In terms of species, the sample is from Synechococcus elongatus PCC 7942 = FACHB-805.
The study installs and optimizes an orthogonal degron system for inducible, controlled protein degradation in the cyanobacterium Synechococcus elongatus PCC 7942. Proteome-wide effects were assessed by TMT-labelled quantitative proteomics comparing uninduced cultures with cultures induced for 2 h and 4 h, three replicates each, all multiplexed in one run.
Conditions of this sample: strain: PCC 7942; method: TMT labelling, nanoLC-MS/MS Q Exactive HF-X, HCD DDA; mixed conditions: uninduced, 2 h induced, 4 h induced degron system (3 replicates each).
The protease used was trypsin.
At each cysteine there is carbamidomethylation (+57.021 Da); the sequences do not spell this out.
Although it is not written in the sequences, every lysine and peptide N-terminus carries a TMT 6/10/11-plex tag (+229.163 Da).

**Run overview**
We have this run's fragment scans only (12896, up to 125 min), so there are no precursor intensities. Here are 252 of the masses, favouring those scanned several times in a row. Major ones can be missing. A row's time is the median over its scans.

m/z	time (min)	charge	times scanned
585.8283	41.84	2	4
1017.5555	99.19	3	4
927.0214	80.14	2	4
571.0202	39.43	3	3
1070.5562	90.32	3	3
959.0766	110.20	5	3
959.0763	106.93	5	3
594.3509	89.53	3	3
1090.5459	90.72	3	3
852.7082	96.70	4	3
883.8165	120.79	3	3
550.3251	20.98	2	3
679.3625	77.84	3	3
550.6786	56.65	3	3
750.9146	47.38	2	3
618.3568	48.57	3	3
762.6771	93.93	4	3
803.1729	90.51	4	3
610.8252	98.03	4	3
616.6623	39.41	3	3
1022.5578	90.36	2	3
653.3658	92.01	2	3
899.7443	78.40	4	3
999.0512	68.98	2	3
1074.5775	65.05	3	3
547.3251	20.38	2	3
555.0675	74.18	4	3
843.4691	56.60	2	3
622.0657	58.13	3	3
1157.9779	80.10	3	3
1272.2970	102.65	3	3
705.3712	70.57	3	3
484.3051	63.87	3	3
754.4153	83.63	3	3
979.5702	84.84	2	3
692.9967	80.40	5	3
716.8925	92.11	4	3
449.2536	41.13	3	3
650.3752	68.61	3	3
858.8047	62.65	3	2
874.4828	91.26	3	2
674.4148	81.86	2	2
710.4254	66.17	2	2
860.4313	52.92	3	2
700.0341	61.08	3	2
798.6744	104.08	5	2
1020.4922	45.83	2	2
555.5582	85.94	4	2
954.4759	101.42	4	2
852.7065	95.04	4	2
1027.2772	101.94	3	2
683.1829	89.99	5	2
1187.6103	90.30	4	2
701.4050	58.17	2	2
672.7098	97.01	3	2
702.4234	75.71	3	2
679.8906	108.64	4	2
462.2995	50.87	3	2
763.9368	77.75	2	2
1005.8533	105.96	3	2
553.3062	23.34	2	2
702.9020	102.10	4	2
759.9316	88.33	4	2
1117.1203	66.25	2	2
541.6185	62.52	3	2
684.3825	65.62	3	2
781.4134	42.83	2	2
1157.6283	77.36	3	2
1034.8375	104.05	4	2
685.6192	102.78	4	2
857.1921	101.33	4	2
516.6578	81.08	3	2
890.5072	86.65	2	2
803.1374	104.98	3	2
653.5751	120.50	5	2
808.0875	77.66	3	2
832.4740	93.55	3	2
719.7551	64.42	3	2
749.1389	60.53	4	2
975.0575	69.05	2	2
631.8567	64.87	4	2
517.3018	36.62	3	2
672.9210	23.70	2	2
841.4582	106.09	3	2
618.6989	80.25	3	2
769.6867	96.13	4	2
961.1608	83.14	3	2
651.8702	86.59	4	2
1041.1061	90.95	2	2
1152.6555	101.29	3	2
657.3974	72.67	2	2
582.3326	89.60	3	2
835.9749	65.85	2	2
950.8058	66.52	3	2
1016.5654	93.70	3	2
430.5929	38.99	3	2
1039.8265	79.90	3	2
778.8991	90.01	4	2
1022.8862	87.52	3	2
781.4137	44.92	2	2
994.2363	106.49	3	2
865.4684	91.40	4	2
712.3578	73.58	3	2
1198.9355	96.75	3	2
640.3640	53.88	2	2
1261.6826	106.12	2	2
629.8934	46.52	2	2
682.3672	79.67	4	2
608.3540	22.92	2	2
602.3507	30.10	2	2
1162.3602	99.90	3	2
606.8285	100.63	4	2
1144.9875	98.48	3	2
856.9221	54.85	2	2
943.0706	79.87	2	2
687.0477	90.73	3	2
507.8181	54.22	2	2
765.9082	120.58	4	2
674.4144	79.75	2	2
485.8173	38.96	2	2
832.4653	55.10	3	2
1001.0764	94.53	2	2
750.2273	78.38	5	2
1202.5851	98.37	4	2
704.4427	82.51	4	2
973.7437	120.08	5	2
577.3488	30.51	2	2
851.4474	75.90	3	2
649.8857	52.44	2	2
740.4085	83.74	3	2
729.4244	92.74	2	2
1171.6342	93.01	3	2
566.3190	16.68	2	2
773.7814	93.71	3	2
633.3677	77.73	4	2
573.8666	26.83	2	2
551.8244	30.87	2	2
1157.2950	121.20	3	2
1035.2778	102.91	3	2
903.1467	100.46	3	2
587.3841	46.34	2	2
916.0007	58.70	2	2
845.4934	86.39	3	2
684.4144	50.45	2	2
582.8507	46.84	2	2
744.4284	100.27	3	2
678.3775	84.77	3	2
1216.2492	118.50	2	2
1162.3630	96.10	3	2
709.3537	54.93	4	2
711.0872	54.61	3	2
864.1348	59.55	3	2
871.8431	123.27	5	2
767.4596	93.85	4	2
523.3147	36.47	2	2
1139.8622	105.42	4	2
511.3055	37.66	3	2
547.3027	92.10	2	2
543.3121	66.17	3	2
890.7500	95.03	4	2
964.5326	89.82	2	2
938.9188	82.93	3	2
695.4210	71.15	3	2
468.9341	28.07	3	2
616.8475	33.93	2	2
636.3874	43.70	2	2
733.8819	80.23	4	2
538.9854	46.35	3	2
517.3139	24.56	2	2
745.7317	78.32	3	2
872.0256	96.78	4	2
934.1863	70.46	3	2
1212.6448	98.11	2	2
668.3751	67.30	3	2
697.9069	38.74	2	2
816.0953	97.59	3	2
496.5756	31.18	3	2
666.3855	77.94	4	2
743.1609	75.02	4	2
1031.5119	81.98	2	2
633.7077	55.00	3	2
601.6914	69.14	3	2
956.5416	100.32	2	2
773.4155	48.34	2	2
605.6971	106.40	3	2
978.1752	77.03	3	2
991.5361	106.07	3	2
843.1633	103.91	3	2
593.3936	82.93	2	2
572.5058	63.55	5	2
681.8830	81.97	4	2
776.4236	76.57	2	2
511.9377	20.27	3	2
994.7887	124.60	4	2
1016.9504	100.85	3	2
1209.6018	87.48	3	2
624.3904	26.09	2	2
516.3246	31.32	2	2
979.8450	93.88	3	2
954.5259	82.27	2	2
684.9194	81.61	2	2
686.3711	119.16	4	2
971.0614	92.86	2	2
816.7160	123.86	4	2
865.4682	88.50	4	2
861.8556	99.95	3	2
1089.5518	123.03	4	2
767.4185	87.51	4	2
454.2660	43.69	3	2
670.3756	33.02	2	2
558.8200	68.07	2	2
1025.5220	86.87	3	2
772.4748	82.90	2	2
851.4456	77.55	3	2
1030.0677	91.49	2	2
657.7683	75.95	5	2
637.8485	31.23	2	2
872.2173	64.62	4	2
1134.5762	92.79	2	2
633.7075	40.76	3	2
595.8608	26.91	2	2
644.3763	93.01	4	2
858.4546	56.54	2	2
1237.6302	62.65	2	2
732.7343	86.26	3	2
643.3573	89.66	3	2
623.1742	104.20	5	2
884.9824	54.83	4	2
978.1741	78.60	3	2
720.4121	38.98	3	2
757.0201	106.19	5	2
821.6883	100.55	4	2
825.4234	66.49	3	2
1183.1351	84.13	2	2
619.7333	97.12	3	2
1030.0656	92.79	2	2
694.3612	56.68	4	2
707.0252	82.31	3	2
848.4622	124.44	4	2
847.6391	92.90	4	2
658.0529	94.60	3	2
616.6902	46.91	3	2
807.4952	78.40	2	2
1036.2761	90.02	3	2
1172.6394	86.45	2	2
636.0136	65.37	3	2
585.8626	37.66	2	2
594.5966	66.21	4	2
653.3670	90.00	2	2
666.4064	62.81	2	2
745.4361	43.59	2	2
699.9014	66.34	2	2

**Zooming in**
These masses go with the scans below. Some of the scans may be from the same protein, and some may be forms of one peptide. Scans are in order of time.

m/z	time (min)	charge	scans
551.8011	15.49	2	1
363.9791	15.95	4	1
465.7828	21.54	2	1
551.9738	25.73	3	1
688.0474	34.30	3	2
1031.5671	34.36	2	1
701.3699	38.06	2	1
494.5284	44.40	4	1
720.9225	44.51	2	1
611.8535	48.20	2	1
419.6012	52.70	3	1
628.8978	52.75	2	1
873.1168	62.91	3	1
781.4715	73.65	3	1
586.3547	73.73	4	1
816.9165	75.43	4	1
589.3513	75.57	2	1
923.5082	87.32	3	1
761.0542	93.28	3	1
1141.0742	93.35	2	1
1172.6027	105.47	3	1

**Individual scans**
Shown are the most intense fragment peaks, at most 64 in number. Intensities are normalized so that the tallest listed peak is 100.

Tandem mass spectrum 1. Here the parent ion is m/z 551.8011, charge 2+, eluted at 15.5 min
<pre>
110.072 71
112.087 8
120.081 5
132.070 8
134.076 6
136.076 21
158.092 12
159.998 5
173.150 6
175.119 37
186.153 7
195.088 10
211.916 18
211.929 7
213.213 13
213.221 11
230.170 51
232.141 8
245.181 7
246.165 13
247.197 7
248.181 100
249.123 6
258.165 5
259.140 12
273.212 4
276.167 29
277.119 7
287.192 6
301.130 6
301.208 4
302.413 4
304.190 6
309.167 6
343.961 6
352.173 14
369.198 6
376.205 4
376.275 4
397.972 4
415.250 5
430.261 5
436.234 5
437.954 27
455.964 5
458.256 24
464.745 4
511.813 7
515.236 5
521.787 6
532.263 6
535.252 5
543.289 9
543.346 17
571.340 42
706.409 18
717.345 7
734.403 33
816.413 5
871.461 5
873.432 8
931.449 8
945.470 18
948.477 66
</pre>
Identified fragments: 175.12 -> y1; 232.14 -> y2; 369.20 -> y3; 532.26 -> y4; 816.41 -> y7; 287.19 -> b1; 458.26 -> b3; 571.34 -> b4; 734.40 -> b5; 871.46 -> b6; 436.23 -> b6^2; 464.75 -> b7^2; 158.09 -> y1-NH3; 352.17 -> y3-NH3; 515.24 -> y4-NH3; 430.26 -> a3; 543.35 -> a4; 706.41 -> a5; 543.29 -> p-NH3^2; 110.07 -> immonium H; 112.09 -> immonium R-NH3; 136.08 -> immonium Y; 230.17 -> tag ion
Best hit: GGNLYHGR (0.99)

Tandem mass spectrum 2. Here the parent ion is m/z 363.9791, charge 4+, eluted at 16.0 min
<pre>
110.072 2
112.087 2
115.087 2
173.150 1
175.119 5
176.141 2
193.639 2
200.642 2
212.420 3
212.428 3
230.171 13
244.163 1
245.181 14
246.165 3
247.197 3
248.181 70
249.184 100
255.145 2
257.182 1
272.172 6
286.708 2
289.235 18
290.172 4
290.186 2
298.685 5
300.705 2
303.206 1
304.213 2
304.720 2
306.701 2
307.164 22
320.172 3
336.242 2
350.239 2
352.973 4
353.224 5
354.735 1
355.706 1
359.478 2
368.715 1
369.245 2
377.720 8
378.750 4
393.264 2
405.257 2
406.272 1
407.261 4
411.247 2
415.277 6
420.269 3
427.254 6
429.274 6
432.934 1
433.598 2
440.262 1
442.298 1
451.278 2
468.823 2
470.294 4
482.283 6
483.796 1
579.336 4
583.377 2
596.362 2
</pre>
Identified fragments: 175.12 -> y1; 272.17 -> y2; 596.36 -> y5; 298.69 -> y5^2; 377.72 -> y7^2; 427.25 -> y8^2; 483.80 -> y9^2; 193.64 -> b1^2; 244.16 -> b2^2; 300.71 -> b3^2; 350.24 -> b4^2; 378.75 -> b5^2; 429.27 -> b6^2; 255.15 -> y2-NH3; 411.25 -> y3-NH3; 482.28 -> y4-NH3; 579.34 -> y5-NH3; 290.17 -> y5-NH3^2; 368.72 -> y7-H2O^2; 470.29 -> b2-NH3; 583.38 -> b3-NH3; 420.27 -> b6-H2O^2; 359.48 -> p-H2O^4; 112.09 -> immonium R-NH3; 230.17 -> tag ion
Best hit: RTIVGTPARPR (0.99)

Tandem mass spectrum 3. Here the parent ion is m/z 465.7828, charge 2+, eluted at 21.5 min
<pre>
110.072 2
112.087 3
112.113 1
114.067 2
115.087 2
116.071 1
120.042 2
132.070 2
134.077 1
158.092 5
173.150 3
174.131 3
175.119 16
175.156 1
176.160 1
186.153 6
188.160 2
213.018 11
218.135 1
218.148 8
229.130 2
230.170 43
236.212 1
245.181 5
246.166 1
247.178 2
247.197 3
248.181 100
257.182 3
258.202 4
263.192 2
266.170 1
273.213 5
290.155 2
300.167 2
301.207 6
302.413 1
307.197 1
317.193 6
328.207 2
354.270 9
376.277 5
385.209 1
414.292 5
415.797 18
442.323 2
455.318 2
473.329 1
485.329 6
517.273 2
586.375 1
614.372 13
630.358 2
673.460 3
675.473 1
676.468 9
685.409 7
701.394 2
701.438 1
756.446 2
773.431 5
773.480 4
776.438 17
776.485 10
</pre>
Identified fragments: 175.12 -> y1; 317.19 -> y3; 517.27 -> y5; 630.36 -> y6; 301.21 -> b1; 414.29 -> b2; 485.33 -> b3; 614.37 -> b4; 685.41 -> b5; 756.45 -> b6; 158.09 -> y1-NH3; 229.13 -> y2-NH3; 300.17 -> y3-NH3; 273.21 -> a1; 586.38 -> a4; 112.09 -> immonium R-NH3; 230.17 -> tag ion
Best hit: ALAEAAR (0.99)

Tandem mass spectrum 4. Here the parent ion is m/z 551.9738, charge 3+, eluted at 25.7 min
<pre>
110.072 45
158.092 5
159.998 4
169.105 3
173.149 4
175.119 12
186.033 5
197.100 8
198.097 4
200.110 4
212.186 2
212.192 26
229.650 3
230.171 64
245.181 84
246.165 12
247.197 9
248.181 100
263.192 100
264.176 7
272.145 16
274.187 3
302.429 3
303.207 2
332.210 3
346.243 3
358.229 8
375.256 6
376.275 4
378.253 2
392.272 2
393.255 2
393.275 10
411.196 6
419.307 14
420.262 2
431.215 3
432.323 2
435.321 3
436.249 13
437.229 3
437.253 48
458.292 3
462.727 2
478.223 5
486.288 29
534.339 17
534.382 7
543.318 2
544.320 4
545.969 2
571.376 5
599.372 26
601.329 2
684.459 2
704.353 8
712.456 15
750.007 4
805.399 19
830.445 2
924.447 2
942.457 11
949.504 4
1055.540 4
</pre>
Identified fragments: 175.12 -> y1; 544.32 -> y4; 704.35 -> y5; 805.40 -> y6; 942.46 -> y7; 1055.54 -> y8; 358.23 -> b1; 486.29 -> b2; 599.37 -> b3; 712.46 -> b4; 158.09 -> y1-NH3; 924.45 -> y7-H2O; 462.73 -> y7-H2O^2; 458.29 -> a2; 571.38 -> a3; 684.46 -> a4; 545.97 -> p-H2O^3; 110.07 -> immonium H; 230.17 -> tag ion
Best hit: QQILHTCQQLR (0.99)

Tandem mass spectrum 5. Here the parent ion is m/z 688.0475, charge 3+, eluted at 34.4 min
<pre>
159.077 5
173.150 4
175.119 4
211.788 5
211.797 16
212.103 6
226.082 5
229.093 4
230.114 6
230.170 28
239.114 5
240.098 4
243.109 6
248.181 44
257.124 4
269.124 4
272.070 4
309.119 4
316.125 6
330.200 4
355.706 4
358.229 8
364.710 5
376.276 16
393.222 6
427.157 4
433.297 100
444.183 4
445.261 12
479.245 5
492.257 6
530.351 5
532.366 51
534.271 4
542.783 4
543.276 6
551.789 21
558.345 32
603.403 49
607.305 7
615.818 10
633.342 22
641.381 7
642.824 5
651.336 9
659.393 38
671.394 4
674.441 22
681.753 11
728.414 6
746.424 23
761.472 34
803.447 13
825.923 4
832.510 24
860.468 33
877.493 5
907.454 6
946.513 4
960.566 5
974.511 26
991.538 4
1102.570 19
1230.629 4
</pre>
Identified fragments: 376.28 -> y1; 433.30 -> y2; 532.37 -> y3; 603.40 -> y4; 674.44 -> y5; 761.47 -> y6; 832.51 -> y7; 960.57 -> y8; 358.23 -> b1; 445.26 -> b2; 558.35 -> b3; 659.39 -> b4; 746.42 -> b5; 803.45 -> b6; 860.47 -> b7; 974.51 -> b8; 1102.57 -> b9; 1230.63 -> b10; 641.38 -> b4-H2O; 728.41 -> b5-H2O; 530.35 -> a3; 946.51 -> a8; 159.08 -> int(AS); 212.10 -> int(ASA-H2O); 229.09 -> int(GGN); 230.11 -> int(ASA); 243.11 -> int(NQ); 257.12 -> int(QQ); 316.13 -> int(SGGN); 230.17 -> tag ion
Best hit: QSLTSGGNQQASAAVGK (0.99)

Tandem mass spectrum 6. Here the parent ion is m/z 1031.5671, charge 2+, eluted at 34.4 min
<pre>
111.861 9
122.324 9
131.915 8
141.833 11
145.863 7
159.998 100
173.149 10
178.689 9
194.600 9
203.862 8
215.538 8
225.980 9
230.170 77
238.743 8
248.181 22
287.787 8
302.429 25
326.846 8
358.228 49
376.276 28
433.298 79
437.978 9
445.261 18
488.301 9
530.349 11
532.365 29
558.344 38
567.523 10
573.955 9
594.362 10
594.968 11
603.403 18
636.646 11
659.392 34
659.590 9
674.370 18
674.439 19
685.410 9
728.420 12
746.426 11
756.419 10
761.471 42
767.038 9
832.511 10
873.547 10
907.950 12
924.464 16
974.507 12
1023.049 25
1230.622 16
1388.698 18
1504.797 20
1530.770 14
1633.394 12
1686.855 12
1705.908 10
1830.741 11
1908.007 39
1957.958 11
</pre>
Same neutral mass as scan 5, in a different charge state and at about the same time. The peaks in common include scan 5's b10, y1, y2, y3, y4, y5, y6 and y7.
Identified fragments: 376.28 -> y1; 433.30 -> y2; 532.37 -> y3; 603.40 -> y4; 674.44 -> y5; 761.47 -> y6; 832.51 -> y7; 1504.80 -> y14; 358.23 -> b1; 445.26 -> b2; 558.34 -> b3; 659.39 -> b4; 746.43 -> b5; 974.51 -> b8; 1230.62 -> b10; 1388.70 -> b12; 1530.77 -> b14; 1686.86 -> b16; 728.42 -> b5-H2O; 530.35 -> a3; 1023.05 -> p-NH3^2; 230.17 -> tag ion
Best hit: QSLTSGGNQQASAAVGK (0.99)

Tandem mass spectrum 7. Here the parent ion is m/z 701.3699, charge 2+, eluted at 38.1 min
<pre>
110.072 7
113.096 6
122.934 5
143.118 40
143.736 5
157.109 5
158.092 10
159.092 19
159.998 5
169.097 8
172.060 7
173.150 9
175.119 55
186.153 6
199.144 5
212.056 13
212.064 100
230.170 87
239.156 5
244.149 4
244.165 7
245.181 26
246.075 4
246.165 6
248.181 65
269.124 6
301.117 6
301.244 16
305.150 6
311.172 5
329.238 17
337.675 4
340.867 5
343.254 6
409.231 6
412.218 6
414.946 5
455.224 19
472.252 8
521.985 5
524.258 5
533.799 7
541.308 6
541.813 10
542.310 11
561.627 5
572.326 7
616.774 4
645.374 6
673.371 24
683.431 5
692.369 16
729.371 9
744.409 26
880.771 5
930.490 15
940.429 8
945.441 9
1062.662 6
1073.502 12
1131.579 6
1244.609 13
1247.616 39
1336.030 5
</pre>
Identified fragments: 175.12 -> y1; 472.25 -> y4; 729.37 -> y6; 945.44 -> y8; 1073.50 -> y9; 329.24 -> b1; 673.37 -> b4; 744.41 -> b5; 930.49 -> b6; 157.11 -> y1-H2O; 158.09 -> y1-NH3; 455.22 -> y4-NH3; 301.24 -> a1; 645.37 -> a4; 692.37 -> p-H2O^2; 159.09 -> immonium W; 230.17 -> tag ion
Best hit: VQSEAWPAER (0.99)

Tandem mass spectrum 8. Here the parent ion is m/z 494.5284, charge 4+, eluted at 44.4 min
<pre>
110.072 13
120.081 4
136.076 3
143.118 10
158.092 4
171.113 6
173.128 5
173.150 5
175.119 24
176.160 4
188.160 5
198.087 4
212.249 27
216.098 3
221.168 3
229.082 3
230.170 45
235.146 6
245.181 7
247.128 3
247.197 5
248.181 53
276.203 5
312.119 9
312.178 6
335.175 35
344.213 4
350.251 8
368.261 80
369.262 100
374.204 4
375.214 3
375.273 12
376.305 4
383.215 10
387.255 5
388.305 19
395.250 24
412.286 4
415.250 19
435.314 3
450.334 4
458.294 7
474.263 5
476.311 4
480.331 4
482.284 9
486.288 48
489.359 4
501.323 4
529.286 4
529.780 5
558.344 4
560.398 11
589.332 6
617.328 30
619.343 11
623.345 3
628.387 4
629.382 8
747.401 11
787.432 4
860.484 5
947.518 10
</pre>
Identified fragments: 175.12 -> y1; 312.18 -> y2; 383.22 -> y3; 482.28 -> y4; 619.34 -> y5; 747.40 -> y6; 374.20 -> y6^2; 860.48 -> y7; 947.52 -> y8; 474.26 -> y8^2; 623.35 -> y11^2; 344.21 -> b2; 415.25 -> b3; 486.29 -> b4; 617.33 -> b5; 787.43 -> b7; 158.09 -> y1-NH3; 529.29 -> y9-H2O^2; 529.78 -> y9-NH3^2; 387.26 -> a3; 458.29 -> a4; 589.33 -> a5; 110.07 -> immonium H; 230.17 -> tag ion
Best hit: GGAAMLGLQSIQHVAHR (0.99)

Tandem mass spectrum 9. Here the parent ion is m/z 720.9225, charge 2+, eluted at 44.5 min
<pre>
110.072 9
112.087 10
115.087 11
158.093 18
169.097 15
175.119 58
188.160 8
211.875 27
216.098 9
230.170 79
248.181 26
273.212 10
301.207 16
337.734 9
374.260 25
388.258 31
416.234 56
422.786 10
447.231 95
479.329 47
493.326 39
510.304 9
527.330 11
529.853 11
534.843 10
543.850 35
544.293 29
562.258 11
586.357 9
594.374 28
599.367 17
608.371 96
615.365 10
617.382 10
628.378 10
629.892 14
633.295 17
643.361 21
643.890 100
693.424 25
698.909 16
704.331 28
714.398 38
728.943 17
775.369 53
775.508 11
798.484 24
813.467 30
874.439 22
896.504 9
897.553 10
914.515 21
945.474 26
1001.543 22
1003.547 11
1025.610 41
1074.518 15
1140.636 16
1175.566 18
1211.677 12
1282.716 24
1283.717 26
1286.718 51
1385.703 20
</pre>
Identified fragments: 175.12 -> y1; 527.33 -> y5; 628.38 -> y6; 798.48 -> y8; 897.55 -> y9; 1025.61 -> y10; 1140.64 -> y11; 301.21 -> b1; 416.23 -> b2; 544.29 -> b3; 643.36 -> b4; 714.40 -> b5; 813.47 -> b6; 914.52 -> b7; 158.09 -> y1-NH3; 510.30 -> y5-NH3; 896.50 -> b7-H2O; 273.21 -> a1; 615.37 -> a4; 112.09 -> immonium R-NH3; 230.17 -> tag ion
Best hit: ADQVAVTPALAR (0.99)
Another precursor seems to contribute: SKTPLTEAVAAADSQGR/3 at m/z 720.74, with 447.23 -> y4; 562.26 -> y5; 633.30 -> y6; 704.33 -> y7; 775.37 -> y8; 775.51 -> b3; 874.44 -> y9; 945.47 -> y10; 1074.52 -> y11; 1175.57 -> y12; 1385.70 -> y14

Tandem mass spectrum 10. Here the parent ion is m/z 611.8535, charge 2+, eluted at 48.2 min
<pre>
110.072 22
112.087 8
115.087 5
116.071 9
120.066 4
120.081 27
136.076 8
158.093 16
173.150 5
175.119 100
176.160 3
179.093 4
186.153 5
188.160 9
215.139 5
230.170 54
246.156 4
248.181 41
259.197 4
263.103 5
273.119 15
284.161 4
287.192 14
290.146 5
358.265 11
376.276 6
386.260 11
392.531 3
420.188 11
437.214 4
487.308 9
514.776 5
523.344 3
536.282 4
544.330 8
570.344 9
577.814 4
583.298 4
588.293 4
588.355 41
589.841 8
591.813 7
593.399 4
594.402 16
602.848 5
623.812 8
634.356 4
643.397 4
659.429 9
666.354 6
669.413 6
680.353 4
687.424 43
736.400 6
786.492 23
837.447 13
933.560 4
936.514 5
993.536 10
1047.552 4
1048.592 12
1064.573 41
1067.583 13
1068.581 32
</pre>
Identified fragments: 175.12 -> y1; 290.15 -> y2; 437.21 -> y3; 536.28 -> y4; 736.40 -> y6; 837.45 -> y7; 936.51 -> y8; 287.19 -> b1; 386.26 -> b2; 487.31 -> b3; 588.36 -> b4; 687.42 -> b5; 786.49 -> b6; 933.56 -> b7; 1048.59 -> b8; 158.09 -> y1-NH3; 273.12 -> y2-NH3; 420.19 -> y3-NH3; 570.34 -> b4-H2O; 669.41 -> b5-H2O; 259.20 -> a1; 358.27 -> a2; 659.43 -> a5; 602.85 -> p-H2O^2; 263.10 -> int(FD); 112.09 -> immonium R-NH3; 120.08 -> immonium F; 230.17 -> tag ion
Best hit: GVTTVVFDR (0.99)

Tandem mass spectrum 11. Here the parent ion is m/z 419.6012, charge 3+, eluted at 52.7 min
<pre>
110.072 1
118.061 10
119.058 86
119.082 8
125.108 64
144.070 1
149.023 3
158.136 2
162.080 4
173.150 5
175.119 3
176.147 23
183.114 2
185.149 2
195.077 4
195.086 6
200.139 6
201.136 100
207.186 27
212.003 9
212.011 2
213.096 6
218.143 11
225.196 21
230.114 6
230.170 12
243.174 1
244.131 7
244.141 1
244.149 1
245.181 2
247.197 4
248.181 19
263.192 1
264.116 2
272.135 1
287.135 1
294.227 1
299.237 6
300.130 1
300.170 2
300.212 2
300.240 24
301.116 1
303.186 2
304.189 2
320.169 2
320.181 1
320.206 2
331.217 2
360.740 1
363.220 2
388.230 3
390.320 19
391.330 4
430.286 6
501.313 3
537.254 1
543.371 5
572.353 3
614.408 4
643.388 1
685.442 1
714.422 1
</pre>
Identified fragments: 175.12 -> y1; 388.23 -> y3; 501.31 -> y4; 572.35 -> y5; 643.39 -> y6; 714.42 -> y7; 331.22 -> b1; 430.29 -> b2; 543.37 -> b3; 614.41 -> b4; 685.44 -> b5; 272.14 -> y2-NH3; 230.17 -> tag ion
Best hit: TVIAAALVNR (0.90)

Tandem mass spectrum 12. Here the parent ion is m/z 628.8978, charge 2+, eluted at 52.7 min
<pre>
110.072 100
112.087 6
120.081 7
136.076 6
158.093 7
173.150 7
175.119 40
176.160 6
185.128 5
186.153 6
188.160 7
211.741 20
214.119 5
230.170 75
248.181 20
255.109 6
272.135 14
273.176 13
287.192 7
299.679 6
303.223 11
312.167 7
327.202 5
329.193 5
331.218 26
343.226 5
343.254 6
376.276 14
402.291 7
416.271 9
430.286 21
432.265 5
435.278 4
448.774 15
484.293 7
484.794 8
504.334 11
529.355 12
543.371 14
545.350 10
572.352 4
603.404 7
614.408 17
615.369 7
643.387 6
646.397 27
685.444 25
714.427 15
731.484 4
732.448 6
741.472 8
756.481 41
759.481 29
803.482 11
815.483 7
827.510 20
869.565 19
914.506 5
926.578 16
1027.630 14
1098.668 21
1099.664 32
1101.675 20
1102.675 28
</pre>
The same neutral mass as scan 11, at another charge and at about the same time. The peaks in common include that scan's b2, b3, b4, b5, y1, y5, y6 and y7.
Identified fragments: 175.12 -> y1; 572.35 -> y5; 643.39 -> y6; 714.43 -> y7; 827.51 -> y8; 926.58 -> y9; 331.22 -> b1; 430.29 -> b2; 543.37 -> b3; 614.41 -> b4; 685.44 -> b5; 756.48 -> b6; 869.57 -> b7; 158.09 -> y1-NH3; 272.14 -> y2-NH3; 484.29 -> y4-NH3; 303.22 -> a1; 402.29 -> a2; 214.12 -> int(AAA); 327.20 -> int(LVN); 112.09 -> immonium R-NH3; 230.17 -> tag ion
Best hit: TVIAAALVNR (0.99)
Another precursor seems to contribute: TTLTLHAIAEVQK/3 at m/z 628.38, with 376.28 -> y1; 432.27 -> b2; 504.33 -> y2; 545.35 -> b3; 603.40 -> y3; 646.40 -> b4; 732.45 -> y4; 759.48 -> b5; 803.48 -> y5

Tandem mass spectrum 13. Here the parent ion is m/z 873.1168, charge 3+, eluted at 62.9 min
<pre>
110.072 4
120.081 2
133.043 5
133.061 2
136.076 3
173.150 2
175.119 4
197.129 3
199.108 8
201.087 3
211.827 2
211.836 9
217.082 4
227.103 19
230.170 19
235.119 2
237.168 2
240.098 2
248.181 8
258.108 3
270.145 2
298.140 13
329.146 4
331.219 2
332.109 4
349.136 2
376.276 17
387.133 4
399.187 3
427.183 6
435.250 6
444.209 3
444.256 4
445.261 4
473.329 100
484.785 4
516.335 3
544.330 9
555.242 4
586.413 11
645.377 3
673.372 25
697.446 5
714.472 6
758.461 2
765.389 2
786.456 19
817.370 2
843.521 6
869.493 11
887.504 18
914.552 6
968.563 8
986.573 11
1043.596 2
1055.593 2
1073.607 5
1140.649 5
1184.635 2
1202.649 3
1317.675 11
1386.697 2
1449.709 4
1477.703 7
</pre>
Identified fragments: 376.28 -> y1; 473.33 -> y2; 237.17 -> y2^2; 586.41 -> y3; 714.47 -> y4; 843.52 -> y5; 914.55 -> y6; 1043.60 -> y7; 1140.65 -> y8; 331.22 -> b1; 445.26 -> b2; 544.33 -> b3; 673.37 -> b4; 786.46 -> b5; 887.50 -> b6; 986.57 -> b7; 1073.61 -> b8; 1202.65 -> b9; 1317.68 -> b10; 1477.70 -> b11; 697.45 -> y4-NH3; 869.49 -> b6-H2O; 968.56 -> b7-H2O; 1055.59 -> b8-H2O; 1184.64 -> b9-H2O; 516.34 -> a3; 645.38 -> a4; 758.46 -> a5; 1449.71 -> a11; 199.11 -> int(PE-CO); 201.09 -> int(EA); 217.08 -> int(SE); 227.10 -> int(PE); 240.10 -> int(EQ-H2O); 258.11 -> int(EQ); 298.14 -> int(PEA); 329.15 -> int(AEQ); 332.11 -> int(SED); 387.13 -> int(CPE); 427.18 -> int(PEAE); 555.24 -> int(PEAEQ); 133.04 -> immonium C(cam); 230.17 -> tag ion
Best hit: TNVEITVSEDCPEAEQLPK (0.99)

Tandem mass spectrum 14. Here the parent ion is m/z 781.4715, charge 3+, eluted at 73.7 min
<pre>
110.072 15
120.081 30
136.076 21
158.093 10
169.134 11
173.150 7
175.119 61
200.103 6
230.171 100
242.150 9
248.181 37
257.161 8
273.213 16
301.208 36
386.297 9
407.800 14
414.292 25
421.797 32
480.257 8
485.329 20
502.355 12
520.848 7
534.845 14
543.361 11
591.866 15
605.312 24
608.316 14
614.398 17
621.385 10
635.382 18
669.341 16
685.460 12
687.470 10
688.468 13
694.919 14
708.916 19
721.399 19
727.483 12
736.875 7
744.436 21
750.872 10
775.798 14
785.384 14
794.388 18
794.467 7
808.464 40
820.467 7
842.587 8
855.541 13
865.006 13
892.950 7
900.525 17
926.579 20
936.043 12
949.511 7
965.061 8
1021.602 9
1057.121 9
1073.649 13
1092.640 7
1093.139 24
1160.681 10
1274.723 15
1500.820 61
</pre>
Identified fragments: 175.12 -> y1; 543.36 -> y5; 614.40 -> y6; 727.48 -> y7; 855.54 -> y8; 926.58 -> y9; 1073.65 -> y10; 1160.68 -> y11; 1274.72 -> y12; 1500.82 -> y14; 965.06 -> y16^2; 1021.60 -> y17^2; 301.21 -> b1; 414.29 -> b2; 485.33 -> b3; 842.59 -> b4; 421.80 -> b4^2; 534.85 -> b6^2; 591.87 -> b7^2; 635.38 -> b8^2; 708.92 -> b9^2; 744.44 -> b10^2; 808.46 -> b11^2; 865.01 -> b12^2; 900.53 -> b13^2; 936.04 -> b14^2; 158.09 -> y1-NH3; 257.16 -> y2-NH3; 273.21 -> a1; 386.30 -> a2; 775.80 -> p-NH3^3; 200.10 -> int(AQ); 242.15 -> int(QL); 120.08 -> immonium F; 230.17 -> tag ion
Best hit: AIAKPENSFAQLAAVVVR (0.99)

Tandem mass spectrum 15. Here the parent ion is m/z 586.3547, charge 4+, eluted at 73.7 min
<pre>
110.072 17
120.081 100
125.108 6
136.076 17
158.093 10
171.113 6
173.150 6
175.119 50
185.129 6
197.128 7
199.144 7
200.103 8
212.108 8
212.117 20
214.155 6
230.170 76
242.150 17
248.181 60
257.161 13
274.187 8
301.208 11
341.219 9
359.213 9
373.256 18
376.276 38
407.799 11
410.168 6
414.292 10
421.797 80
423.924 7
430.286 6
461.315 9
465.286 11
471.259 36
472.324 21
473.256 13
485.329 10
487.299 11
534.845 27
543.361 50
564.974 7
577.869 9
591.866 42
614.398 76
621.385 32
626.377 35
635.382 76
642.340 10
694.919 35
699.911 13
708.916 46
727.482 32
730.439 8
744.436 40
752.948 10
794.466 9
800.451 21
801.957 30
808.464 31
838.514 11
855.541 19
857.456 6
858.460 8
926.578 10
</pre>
The same neutral mass as scan 14, at another charge and at about the same time. The peaks in common include that scan's b10^2, b11^2, y1, y5, y6, y7, y8 and y9.
Identified fragments: 175.12 -> y1; 274.19 -> y2; 373.26 -> y3; 472.32 -> y4; 543.36 -> y5; 614.40 -> y6; 727.48 -> y7; 855.54 -> y8; 926.58 -> y9; 301.21 -> b1; 414.29 -> b2; 485.33 -> b3; 421.80 -> b4^2; 534.85 -> b6^2; 591.87 -> b7^2; 635.38 -> b8^2; 708.92 -> b9^2; 744.44 -> b10^2; 808.46 -> b11^2; 158.09 -> y1-NH3; 257.16 -> y2-NH3; 838.51 -> y8-NH3; 461.32 -> b5-H2O^2; 626.38 -> b8-H2O^2; 699.91 -> b9-H2O^2; 171.11 -> int(AV); 185.13 -> int(IA); 199.14 -> int(VV); 200.10 -> int(AQ); 214.16 -> int(QL-CO); 242.15 -> int(QL); 341.22 -> int(AAVV); 120.08 -> immonium F; 230.17 -> tag ion
Best hit: AIAKPENSFAQLAAVVVR (0.99)

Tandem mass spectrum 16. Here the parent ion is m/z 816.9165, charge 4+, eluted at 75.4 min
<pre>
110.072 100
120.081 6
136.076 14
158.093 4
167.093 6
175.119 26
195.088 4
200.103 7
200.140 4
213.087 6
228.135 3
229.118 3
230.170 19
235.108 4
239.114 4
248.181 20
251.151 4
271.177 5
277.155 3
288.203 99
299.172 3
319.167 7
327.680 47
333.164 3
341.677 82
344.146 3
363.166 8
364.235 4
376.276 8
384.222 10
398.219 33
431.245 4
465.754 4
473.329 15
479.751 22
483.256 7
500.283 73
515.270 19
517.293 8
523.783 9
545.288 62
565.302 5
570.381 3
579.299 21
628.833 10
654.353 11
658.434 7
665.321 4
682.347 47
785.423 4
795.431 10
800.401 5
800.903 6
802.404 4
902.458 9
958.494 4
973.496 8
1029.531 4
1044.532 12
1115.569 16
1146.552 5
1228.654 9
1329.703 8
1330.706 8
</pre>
Identified fragments: 175.12 -> y1; 288.20 -> y2; 500.28 -> y4; 902.46 -> y8; 973.50 -> y9; 1044.53 -> y10; 1115.57 -> y11; 1228.65 -> y12; 1329.70 -> y13; 431.25 -> b2; 545.29 -> b3; 682.35 -> b4; 341.68 -> b4^2; 795.43 -> b5; 398.22 -> b5^2; 958.49 -> b6; 479.75 -> b6^2; 1029.53 -> b7; 515.27 -> b7^2; 579.30 -> b8^2; 628.83 -> b9^2; 800.40 -> b12^2; 158.09 -> y1-NH3; 271.18 -> y2-NH3; 483.26 -> y4-NH3; 665.32 -> b4-NH3; 333.16 -> b4-NH3^2; 517.29 -> a3; 654.35 -> a4; 167.09 -> int(GH-CO); 195.09 -> int(GH); 200.10 -> int(AQ); 200.14 -> int(QV-CO); 213.09 -> int(DP); 228.14 -> int(QV); 229.12 -> int(ID); 235.11 -> int(YA); 239.11 -> int(HT); 251.15 -> int(HI); 277.16 -> int(IY); 299.17 -> int(AQV); 344.15 -> int(IDD); 363.17 -> int(YAQ); 110.07 -> immonium H; 136.08 -> immonium Y; 230.17 -> tag ion; 800.90 -> b12^2 13C; 1330.71 -> y13 13C
Best hit: SNNHIYAQVIDDAAGHTLAAASSLDPDLR (0.99)

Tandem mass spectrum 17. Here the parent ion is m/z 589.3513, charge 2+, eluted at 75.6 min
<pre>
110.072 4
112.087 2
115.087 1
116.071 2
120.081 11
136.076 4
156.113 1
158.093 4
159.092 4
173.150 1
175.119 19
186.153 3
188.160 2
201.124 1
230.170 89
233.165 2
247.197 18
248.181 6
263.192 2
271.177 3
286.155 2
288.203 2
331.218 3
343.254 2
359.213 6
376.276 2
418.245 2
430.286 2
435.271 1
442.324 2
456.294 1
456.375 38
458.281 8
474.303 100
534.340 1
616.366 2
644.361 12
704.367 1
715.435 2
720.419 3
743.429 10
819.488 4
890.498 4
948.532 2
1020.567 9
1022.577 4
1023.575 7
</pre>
Identified fragments: 175.12 -> y1; 288.20 -> y2; 435.27 -> y3; 534.34 -> y4; 720.42 -> y5; 819.49 -> y6; 359.21 -> b1; 458.28 -> b2; 644.36 -> b3; 743.43 -> b4; 890.50 -> b5; 158.09 -> y1-NH3; 271.18 -> y2-NH3; 418.25 -> y3-NH3; 331.22 -> a1; 430.29 -> a2; 616.37 -> a3; 715.44 -> a4; 112.09 -> immonium R-NH3; 120.08 -> immonium F; 159.09 -> immonium W; 230.17 -> tag ion
Best hit: EVWVFLR (0.99)

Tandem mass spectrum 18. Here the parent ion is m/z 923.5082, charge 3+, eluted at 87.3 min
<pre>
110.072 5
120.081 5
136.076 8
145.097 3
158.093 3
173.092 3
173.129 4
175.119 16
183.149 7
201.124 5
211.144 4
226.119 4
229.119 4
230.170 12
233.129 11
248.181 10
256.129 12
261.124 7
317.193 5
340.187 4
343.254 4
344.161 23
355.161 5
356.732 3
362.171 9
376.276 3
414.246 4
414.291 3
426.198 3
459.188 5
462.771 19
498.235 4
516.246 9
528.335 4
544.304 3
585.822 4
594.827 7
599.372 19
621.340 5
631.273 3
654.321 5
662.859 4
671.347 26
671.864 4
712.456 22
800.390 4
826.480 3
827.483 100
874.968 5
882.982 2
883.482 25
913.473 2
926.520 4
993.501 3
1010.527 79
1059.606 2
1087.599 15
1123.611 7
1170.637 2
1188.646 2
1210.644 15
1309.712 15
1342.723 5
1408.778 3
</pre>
Identified fragments: 175.12 -> y1; 317.19 -> y3; 671.35 -> y6; 800.39 -> y7; 913.47 -> y8; 1010.53 -> y9; 1123.61 -> y10; 1210.64 -> y11; 1309.71 -> y12; 1408.78 -> y13; 343.25 -> b1; 414.29 -> b2; 528.34 -> b4; 599.37 -> b5; 712.46 -> b6; 827.48 -> b7; 1087.60 -> b9; 1188.65 -> b10; 158.09 -> y1-NH3; 654.32 -> y6-NH3; 993.50 -> y9-NH3; 1170.64 -> b10-H2O; 1342.72 -> b12-H2O; 1059.61 -> a9; 145.10 -> int(TA-CO); 173.09 -> int(TA); 173.13 -> int(TV-CO); 183.15 -> int(IP-CO); 201.12 -> int(TV); 211.14 -> int(IP); 226.12 -> int(PQ); 229.12 -> int(ID); 233.13 -> int(PY-CO); 261.12 -> int(PY); 340.19 -> int(PIE); 344.16 -> int(PYT-H2O); 355.16 -> int(EPQ); 362.17 -> int(PYT); 426.20 -> int(PQEA); 136.08 -> immonium Y; 230.17 -> tag ion
Best hit: LAGGAIDPYTATVVSIPIEPQEAAR (0.99)

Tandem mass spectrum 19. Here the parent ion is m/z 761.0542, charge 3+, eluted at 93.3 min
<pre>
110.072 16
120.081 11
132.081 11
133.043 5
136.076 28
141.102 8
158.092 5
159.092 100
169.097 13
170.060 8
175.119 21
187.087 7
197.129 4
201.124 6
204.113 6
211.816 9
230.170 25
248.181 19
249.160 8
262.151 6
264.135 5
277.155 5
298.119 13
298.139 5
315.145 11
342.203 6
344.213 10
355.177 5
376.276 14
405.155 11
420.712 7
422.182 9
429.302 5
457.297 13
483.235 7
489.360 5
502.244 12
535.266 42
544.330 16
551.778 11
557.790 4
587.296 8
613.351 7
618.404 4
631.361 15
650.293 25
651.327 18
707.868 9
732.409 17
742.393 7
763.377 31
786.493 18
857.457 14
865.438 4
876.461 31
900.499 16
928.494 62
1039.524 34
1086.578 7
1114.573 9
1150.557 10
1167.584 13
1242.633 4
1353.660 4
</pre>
Identified fragments: 175.12 -> y1; 262.15 -> y2; 422.18 -> y3; 535.27 -> y4; 650.29 -> y5; 763.38 -> y6; 876.46 -> y7; 1039.52 -> y8; 1167.58 -> y9; 1353.66 -> y10; 344.21 -> b1; 457.30 -> b2; 544.33 -> b3; 631.36 -> b4; 857.46 -> b6; 928.49 -> b7; 1114.57 -> b8; 1242.63 -> b9; 158.09 -> y1-NH3; 405.16 -> y3-NH3; 1150.56 -> y9-NH3; 613.35 -> b4-H2O; 742.39 -> b5-H2O; 429.30 -> a2; 900.50 -> a7; 1086.58 -> a8; 141.10 -> int(PA-CO); 169.10 -> int(PA); 201.12 -> int(LS); 249.16 -> int(YL-CO); 277.16 -> int(YL); 298.14 -> int(EPA); 315.15 -> int(WQ); 342.20 -> int(LLD); 355.18 -> int(PAW); 483.24 -> int(PAWQ); 133.04 -> immonium C(cam); 136.08 -> immonium Y; 159.09 -> immonium W; 230.17 -> tag ion
Best hit: NLSSEPAWQYLLDICSR (0.99)

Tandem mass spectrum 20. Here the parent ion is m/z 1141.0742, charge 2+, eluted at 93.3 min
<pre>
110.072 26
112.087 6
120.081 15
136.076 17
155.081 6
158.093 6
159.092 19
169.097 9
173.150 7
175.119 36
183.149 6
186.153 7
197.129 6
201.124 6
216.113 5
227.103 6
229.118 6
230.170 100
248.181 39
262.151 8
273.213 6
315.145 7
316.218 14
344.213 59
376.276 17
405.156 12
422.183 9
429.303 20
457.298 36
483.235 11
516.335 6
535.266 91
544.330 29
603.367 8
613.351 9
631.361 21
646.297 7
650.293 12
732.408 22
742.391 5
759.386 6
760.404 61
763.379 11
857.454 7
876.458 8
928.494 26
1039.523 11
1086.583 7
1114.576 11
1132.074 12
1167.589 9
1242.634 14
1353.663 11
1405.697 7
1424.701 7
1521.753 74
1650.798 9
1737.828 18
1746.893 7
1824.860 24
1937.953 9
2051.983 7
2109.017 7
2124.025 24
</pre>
Same neutral mass as scan 19, in a different charge state and at about the same time. The peaks in common include scan 19's y3, y4, y5, y6, y7, y8, y9 and y10.
Identified fragments: 175.12 -> y1; 262.15 -> y2; 422.18 -> y3; 535.27 -> y4; 650.29 -> y5; 763.38 -> y6; 876.46 -> y7; 1039.52 -> y8; 1167.59 -> y9; 1353.66 -> y10; 1424.70 -> y11; 1521.75 -> y12; 1650.80 -> y13; 1737.83 -> y14; 1824.86 -> y15; 1937.95 -> y16; 344.21 -> b1; 457.30 -> b2; 544.33 -> b3; 631.36 -> b4; 760.40 -> b5; 857.45 -> b6; 928.49 -> b7; 1114.58 -> b8; 1242.63 -> b9; 1405.70 -> b10; 1746.89 -> b13; 158.09 -> y1-NH3; 405.16 -> y3-NH3; 613.35 -> b4-H2O; 742.39 -> b5-H2O; 316.22 -> a1; 429.30 -> a2; 516.34 -> a3; 603.37 -> a4; 732.41 -> a5; 1086.58 -> a8; 1132.07 -> p-H2O^2; 169.10 -> int(PA); 201.12 -> int(LS); 227.10 -> int(EP); 229.12 -> int(LD); 315.15 -> int(WQ); 483.24 -> int(PAWQ); 646.30 -> int(PAWQY); 759.39 -> int(PAWQYL); 112.09 -> immonium R-NH3; 136.08 -> immonium Y; 159.09 -> immonium W; 230.17 -> tag ion
Best hit: NLSSEPAWQYLLDICSR (0.99)

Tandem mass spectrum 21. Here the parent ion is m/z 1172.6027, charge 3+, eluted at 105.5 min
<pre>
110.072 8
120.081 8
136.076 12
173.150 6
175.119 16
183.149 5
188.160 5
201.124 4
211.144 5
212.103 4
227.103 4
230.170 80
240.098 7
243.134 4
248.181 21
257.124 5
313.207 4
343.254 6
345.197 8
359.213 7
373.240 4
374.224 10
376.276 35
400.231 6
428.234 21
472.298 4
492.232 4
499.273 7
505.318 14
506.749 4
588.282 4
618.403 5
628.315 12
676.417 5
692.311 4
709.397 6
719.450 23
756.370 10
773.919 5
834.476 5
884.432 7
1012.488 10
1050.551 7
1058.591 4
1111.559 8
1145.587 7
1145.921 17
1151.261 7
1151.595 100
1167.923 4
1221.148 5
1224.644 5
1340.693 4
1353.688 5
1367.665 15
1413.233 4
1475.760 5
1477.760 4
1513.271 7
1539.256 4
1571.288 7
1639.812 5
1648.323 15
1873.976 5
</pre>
Identified fragments: 376.28 -> y1; 505.32 -> y2; 618.40 -> y3; 719.45 -> y4; 834.48 -> y5; 709.40 -> y10^2; 773.92 -> y11^2; 492.23 -> b2; 692.31 -> b4; 428.23 -> b2-CH4SO; 499.27 -> b3-CH4SO; 628.32 -> b4-CH4SO; 756.37 -> b5-CH4SO; 884.43 -> b6-CH4SO; 1012.49 -> b7-CH4SO; 1111.56 -> b8-CH4SO; 1224.64 -> b9-CH4SO; 1353.69 -> b10-CH4SO; 1151.26 -> p-CH4SO^3; 120.08 -> immonium F; 136.08 -> immonium Y; 230.17 -> tag ion
Best hit: M[Oxidation]DAEQQQVLEYFIEEARENLDTIEK (0.90)

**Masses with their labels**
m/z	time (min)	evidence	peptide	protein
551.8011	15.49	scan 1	GGNLYHGR	rplR
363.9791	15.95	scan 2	RTIVGTPARPR	rplR
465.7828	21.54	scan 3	ALAEAAR	rplR
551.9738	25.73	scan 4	QQILHTCQQLR	CheA signal transduction histidine kinases, no good domain identification (Q31P64)
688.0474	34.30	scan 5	QSLTSGGNQQASAAVGK	rplR
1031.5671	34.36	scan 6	QSLTSGGNQQASAAVGK	rplR
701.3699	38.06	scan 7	VQSEAWPAER	comB
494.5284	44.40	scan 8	GGAAMLGLQSIQHVAHR	CheA signal transduction histidine kinases, no good domain identification (Q31P64)
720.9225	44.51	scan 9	ADQVAVTPALAR	CheA signal transduction histidine kinases, no good domain identification (Q31P64)
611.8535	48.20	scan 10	GVTTVVFDR	rplR
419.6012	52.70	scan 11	TVIAAALVNR	comB
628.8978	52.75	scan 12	TVIAAALVNR	comB
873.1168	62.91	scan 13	TNVEITVSEDCPEAEQLPK	Uncharacterized protein (Q31QH0)
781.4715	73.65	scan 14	AIAKPENSFAQLAAVVVR	CheA signal transduction histidine kinases, no good domain identification (Q31P64)
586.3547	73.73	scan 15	AIAKPENSFAQLAAVVVR	CheA signal transduction histidine kinases, no good domain identification (Q31P64)
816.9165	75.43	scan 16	SNNHIYAQVIDDAAGHTLAAASSLDPDLR	rplR
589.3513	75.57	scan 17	EVWVFLR	Uncharacterized protein (Q31QH0)
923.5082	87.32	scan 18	LAGGAIDPYTATVVSIPIEPQEAAR	CheA signal transduction histidine kinases, no good domain identification (Q31P64)
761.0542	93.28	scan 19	NLSSEPAWQYLLDICSR	CheA signal transduction histidine kinases, no good domain identification (Q31P64)
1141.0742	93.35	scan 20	NLSSEPAWQYLLDICSR	CheA signal transduction histidine kinases, no good domain identification (Q31P64)
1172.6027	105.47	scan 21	M[Oxidation]DAEQQQVLEYFIEEARENLDTIEK	CheA signal transduction histidine kinases, no good domain identification (Q31P64)

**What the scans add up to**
- Scans 1, 2, 3, 5, 6, 10 and 16: 6 peptides of Large ribosomal subunit protein uL18 (rplR, Q31L22). These scans cover residues 18-28, 34-79, 89-105 and 108-114 of its 120 residues.
- Scans 4, 8, 9, 14, 15, 18, 19, 20 and 21: 7 peptides of CheA signal transduction histidine kinases, no good domain identification (Synpcc7942_1125, Q31P64). These scans cover residues 1-25, 52-68, 191-236 and 250-286 of its 311 residues.
- Scans 7, 11 and 12: 2 peptides of Probable 2-phosphosulfolactate phosphatase (comB, Q31K00). These scans cover residues 65-74 and 127-136 of its 261 residues.
- Scans 13 and 17: 2 peptides of Uncharacterized protein (Synpcc7942_0667, Q31QH0). These scans cover residues 15-21 and 77-95 of its 103 residues.